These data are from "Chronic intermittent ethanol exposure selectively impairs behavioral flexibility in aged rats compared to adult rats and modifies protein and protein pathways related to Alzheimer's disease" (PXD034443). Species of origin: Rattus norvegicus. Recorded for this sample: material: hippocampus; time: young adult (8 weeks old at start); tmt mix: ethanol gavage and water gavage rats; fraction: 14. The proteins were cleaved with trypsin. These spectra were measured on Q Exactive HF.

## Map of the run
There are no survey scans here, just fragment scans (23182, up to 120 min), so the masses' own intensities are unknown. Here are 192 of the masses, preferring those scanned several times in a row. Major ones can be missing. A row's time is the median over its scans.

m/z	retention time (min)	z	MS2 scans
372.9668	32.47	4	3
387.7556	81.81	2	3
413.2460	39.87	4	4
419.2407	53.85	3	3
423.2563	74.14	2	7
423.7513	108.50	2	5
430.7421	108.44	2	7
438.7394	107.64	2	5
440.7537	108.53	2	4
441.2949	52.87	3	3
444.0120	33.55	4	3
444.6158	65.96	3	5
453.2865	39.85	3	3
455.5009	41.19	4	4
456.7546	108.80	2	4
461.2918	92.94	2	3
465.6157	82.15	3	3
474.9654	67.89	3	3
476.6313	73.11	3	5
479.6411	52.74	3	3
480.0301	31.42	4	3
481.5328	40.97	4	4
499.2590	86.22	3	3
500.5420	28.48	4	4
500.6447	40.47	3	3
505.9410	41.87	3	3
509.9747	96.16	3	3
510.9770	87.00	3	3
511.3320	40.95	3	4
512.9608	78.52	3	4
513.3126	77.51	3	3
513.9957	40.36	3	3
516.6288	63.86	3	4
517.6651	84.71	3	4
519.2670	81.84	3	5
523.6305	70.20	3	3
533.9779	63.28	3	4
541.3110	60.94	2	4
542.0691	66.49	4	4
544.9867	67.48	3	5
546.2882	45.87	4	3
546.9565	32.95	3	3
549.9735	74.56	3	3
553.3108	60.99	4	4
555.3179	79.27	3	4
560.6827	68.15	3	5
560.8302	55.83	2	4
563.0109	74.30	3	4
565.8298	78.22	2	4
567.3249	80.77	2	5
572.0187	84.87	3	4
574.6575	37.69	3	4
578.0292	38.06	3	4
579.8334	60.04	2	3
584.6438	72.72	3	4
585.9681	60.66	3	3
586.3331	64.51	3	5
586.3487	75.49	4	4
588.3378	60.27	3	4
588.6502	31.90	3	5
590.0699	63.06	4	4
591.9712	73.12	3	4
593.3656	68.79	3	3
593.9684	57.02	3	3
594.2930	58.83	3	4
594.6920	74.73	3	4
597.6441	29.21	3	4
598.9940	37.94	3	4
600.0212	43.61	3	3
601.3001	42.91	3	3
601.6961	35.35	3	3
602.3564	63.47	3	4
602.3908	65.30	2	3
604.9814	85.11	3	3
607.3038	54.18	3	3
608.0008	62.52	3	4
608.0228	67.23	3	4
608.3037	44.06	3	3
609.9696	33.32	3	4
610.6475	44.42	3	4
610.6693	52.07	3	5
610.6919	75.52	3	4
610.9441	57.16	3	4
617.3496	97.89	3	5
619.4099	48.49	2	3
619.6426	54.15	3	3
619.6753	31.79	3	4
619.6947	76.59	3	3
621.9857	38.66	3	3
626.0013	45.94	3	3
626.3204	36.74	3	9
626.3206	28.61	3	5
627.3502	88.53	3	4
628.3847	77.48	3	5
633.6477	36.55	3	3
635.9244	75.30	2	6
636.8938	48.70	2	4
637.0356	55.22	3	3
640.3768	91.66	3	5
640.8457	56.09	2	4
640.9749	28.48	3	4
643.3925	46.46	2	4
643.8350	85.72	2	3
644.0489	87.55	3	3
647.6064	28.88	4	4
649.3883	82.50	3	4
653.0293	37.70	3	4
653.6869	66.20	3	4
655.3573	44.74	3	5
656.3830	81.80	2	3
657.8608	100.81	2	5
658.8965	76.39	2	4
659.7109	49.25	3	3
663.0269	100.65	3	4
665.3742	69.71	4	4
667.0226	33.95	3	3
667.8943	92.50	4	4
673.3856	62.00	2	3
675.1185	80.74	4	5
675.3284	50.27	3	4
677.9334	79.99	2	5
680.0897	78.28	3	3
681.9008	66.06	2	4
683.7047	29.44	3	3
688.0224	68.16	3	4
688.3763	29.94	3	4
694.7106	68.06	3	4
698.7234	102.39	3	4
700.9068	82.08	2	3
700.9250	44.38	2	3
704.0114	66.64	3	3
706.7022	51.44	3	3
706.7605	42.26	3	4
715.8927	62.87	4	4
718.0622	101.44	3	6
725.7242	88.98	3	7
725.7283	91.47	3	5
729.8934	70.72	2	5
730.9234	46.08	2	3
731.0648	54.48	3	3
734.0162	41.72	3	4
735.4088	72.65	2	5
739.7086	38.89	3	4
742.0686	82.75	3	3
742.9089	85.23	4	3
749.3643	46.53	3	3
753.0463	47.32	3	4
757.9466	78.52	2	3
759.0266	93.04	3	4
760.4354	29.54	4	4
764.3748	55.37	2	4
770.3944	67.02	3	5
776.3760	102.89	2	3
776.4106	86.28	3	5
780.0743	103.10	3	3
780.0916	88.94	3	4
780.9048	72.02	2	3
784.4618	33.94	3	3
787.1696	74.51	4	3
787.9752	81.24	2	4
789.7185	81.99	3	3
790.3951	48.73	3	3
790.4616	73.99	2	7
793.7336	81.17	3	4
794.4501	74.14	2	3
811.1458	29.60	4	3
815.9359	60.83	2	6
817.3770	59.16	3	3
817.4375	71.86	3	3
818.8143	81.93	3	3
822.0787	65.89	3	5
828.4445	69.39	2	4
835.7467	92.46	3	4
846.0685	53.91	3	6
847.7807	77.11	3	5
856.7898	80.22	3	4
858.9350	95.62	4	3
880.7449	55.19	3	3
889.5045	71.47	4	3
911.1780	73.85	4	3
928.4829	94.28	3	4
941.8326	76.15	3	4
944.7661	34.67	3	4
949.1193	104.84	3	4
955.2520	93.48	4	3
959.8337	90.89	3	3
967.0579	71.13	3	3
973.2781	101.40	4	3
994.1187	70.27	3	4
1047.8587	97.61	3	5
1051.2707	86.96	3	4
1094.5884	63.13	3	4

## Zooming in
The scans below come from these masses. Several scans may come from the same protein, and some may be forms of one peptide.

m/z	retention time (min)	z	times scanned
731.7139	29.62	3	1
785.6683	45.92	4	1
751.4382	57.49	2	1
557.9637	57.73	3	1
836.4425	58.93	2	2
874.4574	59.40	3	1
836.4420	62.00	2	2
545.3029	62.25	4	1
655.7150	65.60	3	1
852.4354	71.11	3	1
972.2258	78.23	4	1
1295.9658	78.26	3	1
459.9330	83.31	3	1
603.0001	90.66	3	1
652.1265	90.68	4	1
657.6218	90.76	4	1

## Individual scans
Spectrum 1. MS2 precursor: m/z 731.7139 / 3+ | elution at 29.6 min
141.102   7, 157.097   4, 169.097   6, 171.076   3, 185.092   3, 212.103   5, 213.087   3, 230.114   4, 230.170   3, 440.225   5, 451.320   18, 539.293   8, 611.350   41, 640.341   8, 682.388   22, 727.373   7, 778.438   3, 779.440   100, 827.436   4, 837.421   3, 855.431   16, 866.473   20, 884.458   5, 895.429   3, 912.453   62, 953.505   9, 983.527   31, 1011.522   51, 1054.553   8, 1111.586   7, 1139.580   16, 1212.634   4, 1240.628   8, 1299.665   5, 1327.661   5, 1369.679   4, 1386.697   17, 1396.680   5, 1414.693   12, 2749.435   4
Fragment matches: {"141.102": "internal PA-CO", "157.097": "internal GV", "169.097": "internal PA", "185.092": "internal SP", "212.103": "b(4)-NH3++", "230.114": "internal QT", "440.225": "b(4)", "451.320": "y(1)", "539.293": "b(5)", "611.350": "y(2)", "640.341": "b(6)", "682.388": "y(3)", "727.373": "b(7)", "779.440": "y(4)", "827.436": "a(8)", "837.421": "b(8)-H2O", "855.431": "b(8)", "866.473": "y(5)", "884.458": "a(9)", "895.429": "b(9)-NH3", "912.453": "b(9)", "953.505": "y(6)", "983.527": "a(10)", "1011.522": "b(10)", "1054.553": "y(7)", "1111.586": "a(11)", "1139.580": "b(11)", "1212.634": "a(12)", "1240.628": "b(12)", "1299.665": "a(13)", "1327.661": "b(13)", "1386.697": "a(14)", "1396.680": "b(14)-H2O", "1414.693": "b(14)"}
Peptide: RGPEVTSQGVQTSSPAC[Carbamidomethyl]K[TMTpro] (0.99)

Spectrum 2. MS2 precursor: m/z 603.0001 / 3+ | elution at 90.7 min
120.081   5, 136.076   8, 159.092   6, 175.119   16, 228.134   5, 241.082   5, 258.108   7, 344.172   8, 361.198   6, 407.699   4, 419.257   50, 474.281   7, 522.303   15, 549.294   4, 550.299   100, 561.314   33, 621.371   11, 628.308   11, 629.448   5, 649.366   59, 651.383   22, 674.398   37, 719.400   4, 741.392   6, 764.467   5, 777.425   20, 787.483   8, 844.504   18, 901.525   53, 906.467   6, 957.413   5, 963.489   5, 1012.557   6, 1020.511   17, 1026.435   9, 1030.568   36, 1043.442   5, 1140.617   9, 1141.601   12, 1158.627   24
Fragment matches: {"159.092": "imm. W", "175.119": "y(1)", "228.134": "internal VQ", "258.108": "internal QE", "344.172": "y(2)-NH3", "361.198": "y(2)", "419.257": "b(1)", "474.281": "y(3)", "522.303": "a(2)", "550.299": "b(2)", "561.314": "y(4)", "621.371": "a(3)", "649.366": "b(3)", "674.398": "y(5)", "777.425": "b(4)", "787.483": "y(6)", "844.504": "y(7)", "901.525": "y(8)", "906.467": "b(5)", "963.489": "b(6)", "1012.557": "y(9)-H2O", "1020.511": "b(7)", "1030.568": "y(9)", "1140.617": "y(10)-H2O", "1141.601": "y(10)-NH3", "1158.627": "y(10)"}
Peptide: [TMTpro]-NMVQEGGLLSLWR (0.99)

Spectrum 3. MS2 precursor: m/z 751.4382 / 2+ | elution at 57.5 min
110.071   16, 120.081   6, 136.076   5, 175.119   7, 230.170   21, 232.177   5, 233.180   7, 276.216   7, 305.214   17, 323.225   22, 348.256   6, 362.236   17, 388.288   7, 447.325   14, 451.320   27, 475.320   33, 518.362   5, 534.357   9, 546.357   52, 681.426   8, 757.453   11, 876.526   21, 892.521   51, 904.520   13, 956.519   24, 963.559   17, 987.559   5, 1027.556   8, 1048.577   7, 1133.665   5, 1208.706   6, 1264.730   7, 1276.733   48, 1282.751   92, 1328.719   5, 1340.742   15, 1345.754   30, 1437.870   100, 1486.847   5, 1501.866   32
Fragment matches: {"120.081": "imm. F", "305.214": "intact tag", "362.236": "b(1)", "447.325": "a(2)", "451.320": "y(1)", "475.320": "b(2)", "518.362": "a(3)", "534.357": "y(2)-CH4SO", "546.357": "b(3)", "681.426": "y(3)-CH4SO", "757.453": "b(5)", "876.526": "a(6)", "892.521": "y(5)-CH4SO", "904.520": "b(6)", "956.519": "y(5)", "963.559": "y(6)-CH4SO", "987.559": "b(7)-CH4SO", "1027.556": "y(6)", "1501.866": "p"}
Peptide: [TMTpro]-GLAPNFM[Oxidation]K[TMTpro] (0.50) / [TMTpro]-GIAPNFM[Oxidation]K[TMTpro] (0.50)
The I/L forms fit the peaks equally well.

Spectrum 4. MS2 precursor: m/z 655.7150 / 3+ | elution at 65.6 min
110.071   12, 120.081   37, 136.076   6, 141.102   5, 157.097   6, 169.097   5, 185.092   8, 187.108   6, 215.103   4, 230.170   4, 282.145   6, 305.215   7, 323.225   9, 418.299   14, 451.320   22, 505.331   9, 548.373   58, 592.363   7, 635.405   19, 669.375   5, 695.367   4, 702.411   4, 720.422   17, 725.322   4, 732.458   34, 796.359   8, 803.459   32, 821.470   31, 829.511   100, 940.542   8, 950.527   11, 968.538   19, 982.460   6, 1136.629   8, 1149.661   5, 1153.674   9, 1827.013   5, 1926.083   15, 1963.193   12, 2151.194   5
Fragment matches: {"120.081": "imm. F", "141.102": "internal PA-CO", "157.097": "internal PS-CO", "169.097": "internal PA", "185.092": "internal PS", "282.145": "internal PPS", "305.215": "intact tag", "418.299": "b(1)", "451.320": "y(1)", "505.331": "b(2)", "548.373": "y(2)", "592.363": "b(3)", "635.405": "y(3)", "702.411": "b(4)-H2O", "720.422": "b(4)", "732.458": "y(4)", "803.459": "b(5)-H2O", "821.470": "b(5)", "829.511": "y(5)", "940.542": "a(6)", "950.527": "b(6)-H2O", "968.538": "b(6)", "1136.629": "b(8)"}
Peptide: [TMTpro]-ISSQTFPAPPSPK[TMTpro] (0.99)

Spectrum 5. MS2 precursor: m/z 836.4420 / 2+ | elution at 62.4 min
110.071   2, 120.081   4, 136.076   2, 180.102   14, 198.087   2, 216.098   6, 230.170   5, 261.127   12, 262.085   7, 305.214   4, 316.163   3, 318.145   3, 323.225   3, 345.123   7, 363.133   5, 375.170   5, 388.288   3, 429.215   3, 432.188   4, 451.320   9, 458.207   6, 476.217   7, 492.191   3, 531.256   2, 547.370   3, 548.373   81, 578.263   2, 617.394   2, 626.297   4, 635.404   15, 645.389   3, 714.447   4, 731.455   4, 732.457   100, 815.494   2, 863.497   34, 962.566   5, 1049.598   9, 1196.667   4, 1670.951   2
Fragment matches: {"120.081": "imm. F", "198.087": "internal NT-H2O", "216.098": "internal NT", "261.127": "b(2)", "262.085": "internal M[Oxidation]N", "305.214": "intact tag", "345.123": "internal M[Oxidation]NT-H2O", "363.133": "internal M[Oxidation]NT", "375.170": "b(3)", "451.320": "y(1)", "458.207": "b(4)-H2O", "476.217": "b(4)", "548.373": "y(2)", "617.394": "y(3)-H2O", "635.404": "y(3)", "714.447": "y(4)-H2O", "732.457": "y(4)", "863.497": "y(5)", "962.566": "y(6)", "1049.598": "y(7)", "1196.667": "y(8)"}
Peptide: IM[Oxidation]NTFSVMPSPK[TMTpro] (0.99)

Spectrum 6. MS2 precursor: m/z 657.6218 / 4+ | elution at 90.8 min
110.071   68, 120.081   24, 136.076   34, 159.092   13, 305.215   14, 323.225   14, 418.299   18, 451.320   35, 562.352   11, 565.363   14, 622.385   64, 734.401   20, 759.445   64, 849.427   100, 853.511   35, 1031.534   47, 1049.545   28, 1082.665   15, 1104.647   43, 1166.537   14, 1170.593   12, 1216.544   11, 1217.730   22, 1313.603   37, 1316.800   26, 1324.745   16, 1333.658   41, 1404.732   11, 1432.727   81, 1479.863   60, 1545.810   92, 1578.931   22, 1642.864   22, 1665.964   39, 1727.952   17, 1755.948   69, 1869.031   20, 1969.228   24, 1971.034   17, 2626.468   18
Fragment matches: no ion series assigned
Peptide: no confident match

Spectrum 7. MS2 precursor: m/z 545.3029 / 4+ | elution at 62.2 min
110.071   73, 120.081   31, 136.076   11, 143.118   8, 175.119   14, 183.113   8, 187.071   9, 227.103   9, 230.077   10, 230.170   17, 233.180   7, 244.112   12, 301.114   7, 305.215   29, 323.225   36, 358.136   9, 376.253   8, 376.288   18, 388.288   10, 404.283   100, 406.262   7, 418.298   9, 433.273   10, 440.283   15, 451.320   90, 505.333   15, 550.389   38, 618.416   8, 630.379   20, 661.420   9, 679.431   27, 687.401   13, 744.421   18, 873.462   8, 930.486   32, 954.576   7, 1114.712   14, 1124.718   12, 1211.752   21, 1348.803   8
Fragment matches: {"187.071": "internal EG", "227.103": "internal PE", "230.077": "internal ND", "301.114": "internal AND", "305.215": "intact tag", "358.136": "internal GAND", "376.288": "a(1)", "404.283": "b(1)", "451.320": "y(1)", "550.389": "y(2)", "630.379": "b(3)", "661.420": "y(3)-H2O", "679.431": "y(3)", "687.401": "b(4)", "744.421": "b(5)", "873.462": "b(6)", "930.486": "b(7)"}
Peptide: [TMTpro]-VPEGGEGIGANDVEVK[TMTpro] (0.99)

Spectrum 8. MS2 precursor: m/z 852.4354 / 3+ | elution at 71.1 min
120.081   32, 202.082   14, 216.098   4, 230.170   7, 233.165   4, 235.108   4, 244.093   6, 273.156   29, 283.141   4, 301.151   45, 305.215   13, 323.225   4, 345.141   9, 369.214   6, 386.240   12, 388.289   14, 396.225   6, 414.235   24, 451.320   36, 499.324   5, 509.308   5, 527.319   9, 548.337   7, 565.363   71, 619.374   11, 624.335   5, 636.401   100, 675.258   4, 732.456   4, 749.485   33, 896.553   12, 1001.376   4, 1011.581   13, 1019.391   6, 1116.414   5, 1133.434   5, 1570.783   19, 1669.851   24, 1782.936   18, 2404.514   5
Fragment matches: {"120.081": "imm. F", "202.082": "b(3)", "216.098": "internal TN", "244.093": "internal QD", "273.156": "a(4)", "283.141": "b(4)-H2O", "301.151": "b(4)", "305.215": "intact tag", "345.141": "internal TQD", "386.240": "a(5)", "396.225": "b(5)-H2O", "414.235": "b(5)", "451.320": "y(1)", "499.324": "a(6)", "509.308": "b(6)-H2O", "527.319": "b(6)", "548.337": "y(2)-NH3", "565.363": "y(2)", "619.374": "y(3)-NH3", "624.335": "b(7)-NH3", "636.401": "y(3)", "732.456": "y(4)-NH3", "749.485": "y(4)", "896.553": "y(5)", "1011.581": "y(6)"}
Peptide: SGGVILNGEGTDTNTQDFLANK[TMTpro] (0.99)

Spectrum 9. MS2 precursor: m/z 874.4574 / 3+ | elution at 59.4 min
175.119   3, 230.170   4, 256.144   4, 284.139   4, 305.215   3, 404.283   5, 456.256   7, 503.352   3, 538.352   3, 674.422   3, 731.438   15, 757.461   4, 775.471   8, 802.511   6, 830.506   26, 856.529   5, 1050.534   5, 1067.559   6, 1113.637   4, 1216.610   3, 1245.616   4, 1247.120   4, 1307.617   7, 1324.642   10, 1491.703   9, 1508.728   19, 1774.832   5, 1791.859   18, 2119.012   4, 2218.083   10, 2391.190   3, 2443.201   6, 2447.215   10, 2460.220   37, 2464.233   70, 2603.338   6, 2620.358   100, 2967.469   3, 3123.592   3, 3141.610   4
Fragment matches: {"175.119": "y(1)", "305.215": "intact tag", "404.283": "b(1)", "456.256": "y(4)", "503.352": "b(2)", "674.422": "b(4)", "731.438": "b(5)", "802.511": "a(6)", "830.506": "b(6)", "1050.534": "y(10)-NH3", "1067.559": "y(10)", "1113.637": "b(8)", "1307.617": "y(12)-NH3", "1324.642": "y(12)", "1491.703": "y(14)-NH3", "1508.728": "y(14)", "1774.832": "y(16)-NH3", "1791.859": "y(16)", "2119.012": "y(20)", "2218.083": "y(21)"}
Peptide: [TMTpro]-VVNGGVPWPSPC[Carbamidomethyl]PSPSSRPPSR (0.90)

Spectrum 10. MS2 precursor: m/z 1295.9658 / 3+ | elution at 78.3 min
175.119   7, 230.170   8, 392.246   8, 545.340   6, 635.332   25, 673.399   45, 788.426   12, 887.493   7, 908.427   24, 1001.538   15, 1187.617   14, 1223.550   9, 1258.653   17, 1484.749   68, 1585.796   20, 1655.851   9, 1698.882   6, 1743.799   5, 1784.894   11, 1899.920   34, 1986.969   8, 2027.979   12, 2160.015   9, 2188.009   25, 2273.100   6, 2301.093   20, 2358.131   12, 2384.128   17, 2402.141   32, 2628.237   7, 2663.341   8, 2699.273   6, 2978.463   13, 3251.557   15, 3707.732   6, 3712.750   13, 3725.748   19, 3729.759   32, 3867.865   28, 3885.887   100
Fragment matches: {"175.119": "y(1)", "392.246": "b(1)", "545.340": "y(5)", "635.332": "b(4)", "673.399": "y(6)", "788.426": "y(7)", "887.493": "y(8)", "908.427": "b(7)", "1001.538": "y(9)", "1187.617": "y(10)", "1223.550": "b(9)", "1258.653": "y(11)", "1484.749": "y(13)", "1585.796": "y(14)", "1655.851": "b(10)", "1698.882": "y(15)", "1784.894": "b(11)", "1899.920": "b(12)", "1986.969": "y(17)", "2027.979": "b(13)", "2160.015": "a(14)", "2188.009": "b(14)", "2273.100": "a(15)", "2301.093": "b(15)", "2384.128": "b(16)-H2O", "2402.141": "b(16)", "2628.237": "b(18)", "2663.341": "y(20)", "2699.273": "b(19)", "2978.463": "y(22)", "3251.557": "y(25)", "3885.887": "p"}
Peptide: [TMTpro]-SAGDGTDWEK[TMTpro]EDQC[Carbamidomethyl]LTPEAWNVDQGVITR (0.99)

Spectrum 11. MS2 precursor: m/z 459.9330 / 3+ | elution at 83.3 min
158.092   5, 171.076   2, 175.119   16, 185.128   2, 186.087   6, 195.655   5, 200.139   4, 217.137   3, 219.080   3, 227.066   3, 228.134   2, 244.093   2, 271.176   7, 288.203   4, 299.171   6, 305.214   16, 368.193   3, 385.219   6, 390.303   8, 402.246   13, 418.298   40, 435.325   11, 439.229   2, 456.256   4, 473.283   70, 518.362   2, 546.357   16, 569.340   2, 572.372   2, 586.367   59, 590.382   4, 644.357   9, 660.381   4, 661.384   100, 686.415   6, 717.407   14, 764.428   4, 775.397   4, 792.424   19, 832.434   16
Fragment matches: {"158.092": "y(1)-NH3", "175.119": "y(1)", "185.128": "internal LA", "186.087": "internal AN", "200.139": "internal NL-CO", "228.134": "internal NL", "244.093": "internal QD", "271.176": "y(2)-NH3", "288.203": "y(2)", "299.171": "internal LAN", "305.214": "intact tag", "385.219": "y(3)-NH3", "390.303": "a(1)", "402.246": "y(3)", "418.298": "b(1)", "456.256": "y(4)-NH3", "473.283": "y(4)", "518.362": "a(2)", "546.357": "b(2)", "569.340": "y(5)-NH3", "586.367": "y(5)", "644.357": "b(3)-NH3", "661.384": "b(3)", "717.407": "y(6)", "764.428": "a(4)", "775.397": "b(4)-NH3", "792.424": "b(4)", "832.434": "y(7)"}
Peptide: [TMTpro]-LQDMLANLR (0.99)

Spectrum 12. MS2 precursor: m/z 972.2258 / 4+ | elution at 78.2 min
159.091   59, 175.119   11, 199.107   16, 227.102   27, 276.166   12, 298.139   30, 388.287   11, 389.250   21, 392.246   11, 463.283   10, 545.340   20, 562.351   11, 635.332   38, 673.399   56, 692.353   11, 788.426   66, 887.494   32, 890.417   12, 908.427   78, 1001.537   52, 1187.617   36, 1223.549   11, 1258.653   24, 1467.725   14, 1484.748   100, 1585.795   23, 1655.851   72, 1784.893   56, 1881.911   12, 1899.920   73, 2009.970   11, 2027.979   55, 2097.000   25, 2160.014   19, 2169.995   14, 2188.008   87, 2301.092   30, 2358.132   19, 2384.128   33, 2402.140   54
The same neutral mass as scan 10, at another charge and at about the same time. The peaks in common include that scan's y(6), y(7), y(8), y(9), y(10), y(11), y(13) and y(14).
Fragment matches: {"159.091": "imm. W", "175.119": "y(1)", "199.107": "internal TP", "227.102": "internal PE", "276.166": "y(2)", "298.139": "internal PEA", "389.250": "y(3)", "392.246": "b(1)", "463.283": "b(2)", "545.340": "y(5)", "562.351": "internal EK[TMTpro]", "635.332": "b(4)", "673.399": "y(6)", "692.353": "b(5)", "788.426": "y(7)", "887.494": "y(8)", "890.417": "b(7)-H2O", "908.427": "b(7)", "1001.537": "y(9)", "1187.617": "y(10)", "1223.549": "b(9)", "1258.653": "y(11)", "1467.725": "y(13)-NH3", "1484.748": "y(13)", "1585.795": "y(14)", "1655.851": "b(10)", "1784.893": "b(11)", "1881.911": "b(12)-H2O", "1899.920": "b(12)", "2009.970": "b(13)-H2O", "2027.979": "b(13)", "2160.014": "a(14)", "2169.995": "b(14)-H2O", "2188.008": "b(14)", "2301.092": "b(15)", "2384.128": "b(16)-H2O", "2402.140": "b(16)"}
Peptide: [TMTpro]-SAGDGTDWEK[TMTpro]EDQC[Carbamidomethyl]LTPEAWNVDQGVITR (0.99)

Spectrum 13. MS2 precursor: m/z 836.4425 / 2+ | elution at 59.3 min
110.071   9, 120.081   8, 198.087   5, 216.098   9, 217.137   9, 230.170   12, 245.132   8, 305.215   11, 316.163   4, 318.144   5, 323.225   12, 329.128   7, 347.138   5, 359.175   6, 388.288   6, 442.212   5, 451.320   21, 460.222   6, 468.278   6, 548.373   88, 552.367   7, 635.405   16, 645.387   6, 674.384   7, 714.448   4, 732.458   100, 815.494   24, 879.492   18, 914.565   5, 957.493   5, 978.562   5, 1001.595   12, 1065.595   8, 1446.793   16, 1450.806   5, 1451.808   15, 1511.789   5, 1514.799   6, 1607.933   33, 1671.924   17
Same precursor as scan 5, but 3 min earlier. A modification may sit on another residue here, which would move the fragments between the two sites. Shared peaks include that scan's y(1), y(2), y(3) and y(4).
Fragment matches: {"120.081": "imm. F", "198.087": "internal NT-H2O", "216.098": "internal NT", "217.137": "a(2)", "245.132": "b(2)", "305.215": "intact tag", "329.128": "internal MNT-H2O", "347.138": "internal MNT", "359.175": "b(3)", "442.212": "b(4)-H2O", "451.320": "y(1)", "460.222": "b(4)", "548.373": "y(2)", "635.405": "y(3)", "714.448": "y(4)-H2O", "732.458": "y(4)", "815.494": "y(5)-CH4SO", "879.492": "y(5)", "914.565": "y(6)-CH4SO", "978.562": "y(6)", "1001.595": "y(7)-CH4SO", "1065.595": "y(7)"}
Peptide: IMNTFSVM[Oxidation]PSPK[TMTpro] (0.99)

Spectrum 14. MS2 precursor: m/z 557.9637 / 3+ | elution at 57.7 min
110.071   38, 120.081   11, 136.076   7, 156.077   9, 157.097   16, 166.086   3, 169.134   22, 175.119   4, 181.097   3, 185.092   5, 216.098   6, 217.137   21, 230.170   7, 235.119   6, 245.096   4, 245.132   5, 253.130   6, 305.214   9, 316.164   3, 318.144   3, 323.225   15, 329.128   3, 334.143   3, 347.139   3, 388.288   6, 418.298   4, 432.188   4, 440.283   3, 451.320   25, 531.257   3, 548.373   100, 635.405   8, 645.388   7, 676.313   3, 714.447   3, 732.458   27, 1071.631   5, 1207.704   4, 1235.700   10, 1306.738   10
The same neutral mass as scan 5, in a different charge state, but 5 min earlier. A modification may sit on another residue here, which would move the fragments between the two sites. Shared peaks include scan 5's y(1), y(2), y(3) and y(4).
Fragment matches: {"120.081": "imm. F", "157.097": "internal PS-CO", "185.092": "internal PS", "216.098": "internal NT", "217.137": "a(2)", "245.096": "internal M[Oxidation]P", "245.132": "b(2)", "305.214": "intact tag", "329.128": "internal MNT-H2O", "334.143": "internal SVM[Oxidation]", "347.139": "internal MNT", "451.320": "y(1)", "548.373": "y(2)", "635.405": "y(3)", "676.313": "b(6)-H2O", "714.447": "y(4)-H2O", "732.458": "y(4)"}
Peptide: IMNTFSVM[Oxidation]PSPK[TMTpro] (0.90)

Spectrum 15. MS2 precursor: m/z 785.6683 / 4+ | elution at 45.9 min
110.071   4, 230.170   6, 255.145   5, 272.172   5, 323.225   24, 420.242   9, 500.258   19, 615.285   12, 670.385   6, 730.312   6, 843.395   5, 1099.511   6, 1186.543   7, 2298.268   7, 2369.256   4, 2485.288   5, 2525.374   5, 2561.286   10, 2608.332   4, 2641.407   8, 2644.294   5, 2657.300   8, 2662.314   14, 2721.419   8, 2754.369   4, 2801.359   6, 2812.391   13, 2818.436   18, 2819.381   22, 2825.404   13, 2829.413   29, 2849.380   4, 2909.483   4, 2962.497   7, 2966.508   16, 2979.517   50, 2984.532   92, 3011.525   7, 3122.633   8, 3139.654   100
Fragment matches: no ion series assigned
Peptide: none found

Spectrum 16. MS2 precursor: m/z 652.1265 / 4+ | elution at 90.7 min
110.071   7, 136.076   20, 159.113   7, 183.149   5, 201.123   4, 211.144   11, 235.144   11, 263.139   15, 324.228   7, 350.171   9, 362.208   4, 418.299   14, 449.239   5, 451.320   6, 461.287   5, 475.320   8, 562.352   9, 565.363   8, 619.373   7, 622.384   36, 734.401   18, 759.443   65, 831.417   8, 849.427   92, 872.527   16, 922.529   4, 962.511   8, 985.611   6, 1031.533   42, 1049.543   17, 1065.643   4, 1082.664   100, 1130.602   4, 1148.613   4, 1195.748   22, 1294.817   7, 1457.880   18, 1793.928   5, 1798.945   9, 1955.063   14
Fragment matches: {"110.071": "imm. H", "136.076": "imm. Y", "183.149": "internal IP-CO", "201.123": "internal IS", "211.144": "internal IP", "235.144": "internal VY-CO", "263.139": "internal VY", "324.228": "internal IPL", "350.171": "internal SVY", "362.208": "internal VYV", "418.299": "b(1)", "449.239": "internal SVYV", "451.320": "y(1)", "461.287": "internal PLIH", "475.320": "b(2)", "562.352": "b(3)", "565.363": "y(2)", "619.373": "b(4)", "622.384": "y(3)", "734.401": "b(5)", "759.443": "y(4)", "831.417": "b(6)-H2O", "849.427": "b(6)", "872.527": "y(5)", "962.511": "b(7)", "985.611": "y(6)", "1031.533": "b(8)-H2O", "1049.543": "b(8)", "1065.643": "y(7)-NH3", "1082.664": "y(7)", "1130.602": "b(9)-H2O", "1148.613": "b(9)", "1195.748": "y(8)", "1294.817": "y(9)", "1457.880": "y(10)"}
Peptide: [TMTpro]-LGSGDDISVYVIPLIHGNK[TMTpro] (0.99)

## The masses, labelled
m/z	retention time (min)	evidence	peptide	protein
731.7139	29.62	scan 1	RGPEVTSQGVQTSSPAC[Carbamidomethyl]K[TMTpro]	Atxn2
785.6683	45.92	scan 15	unlabelled	-
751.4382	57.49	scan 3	[TMTpro]-GLAPNFM[Oxidation]K[TMTpro] (I or L uncertain)	Slc25a23
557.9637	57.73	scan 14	IMNTFSVM[Oxidation]PSPK[TMTpro]	Tubb2a (or a close relative)
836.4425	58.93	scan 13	IMNTFSVM[Oxidation]PSPK[TMTpro]	Tubb2a (or a close relative)
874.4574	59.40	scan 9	[TMTpro]-VVNGGVPWPSPC[Carbamidomethyl]PSPSSRPPSR	Atxn2
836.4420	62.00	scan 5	IM[Oxidation]NTFSVMPSPK[TMTpro]	Tubb2a (or a close relative)
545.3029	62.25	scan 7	[TMTpro]-VPEGGEGIGANDVEVK[TMTpro]	Dst
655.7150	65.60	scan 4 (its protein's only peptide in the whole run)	[TMTpro]-ISSQTFPAPPSPK[TMTpro]	Mt-atp8 (rests on one peptide)
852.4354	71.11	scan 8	SGGVILNGEGTDTNTQDFLANK[TMTpro]	Dst
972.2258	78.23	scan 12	[TMTpro]-SAGDGTDWEK[TMTpro]EDQC[Carbamidomethyl]LTPEAWNVDQGVITR	a variant or close relative of Strn
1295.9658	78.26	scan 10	[TMTpro]-SAGDGTDWEK[TMTpro]EDQC[Carbamidomethyl]LTPEAWNVDQGVITR	a variant or close relative of Strn
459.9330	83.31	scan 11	[TMTpro]-LQDMLANLR	Strn
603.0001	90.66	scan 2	[TMTpro]-NMVQEGGLLSLWR	Slc25a23
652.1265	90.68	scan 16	[TMTpro]-LGSGDDISVYVIPLIHGNK[TMTpro]	Ppm1h
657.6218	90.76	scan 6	unlabelled	-

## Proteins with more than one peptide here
- Scans 1 and 9: 2 peptides of Ataxin 2 (Atxn2, A0A8I5ZRB2). These scans cover residues 646-667 and 977-994 of its 1417 residues.
- Scans 2 and 3: 2 peptides of Mitochondrial adenyl nucleotide antiporter SLC25A23 (Slc25a23, M0R4V4). These scans cover residues 230-242 and 436-443 of its 544 residues.
- Scans 7 and 8: 2 peptides of Dystonin (Dst, A0A8I5ZQD4). These scans cover residues 435-450 and 4550-4571 of its 7701 residues.
- Scans 10, 11 and 12: 2 peptides of Striatin (Strn, P70483) or of its close relatives.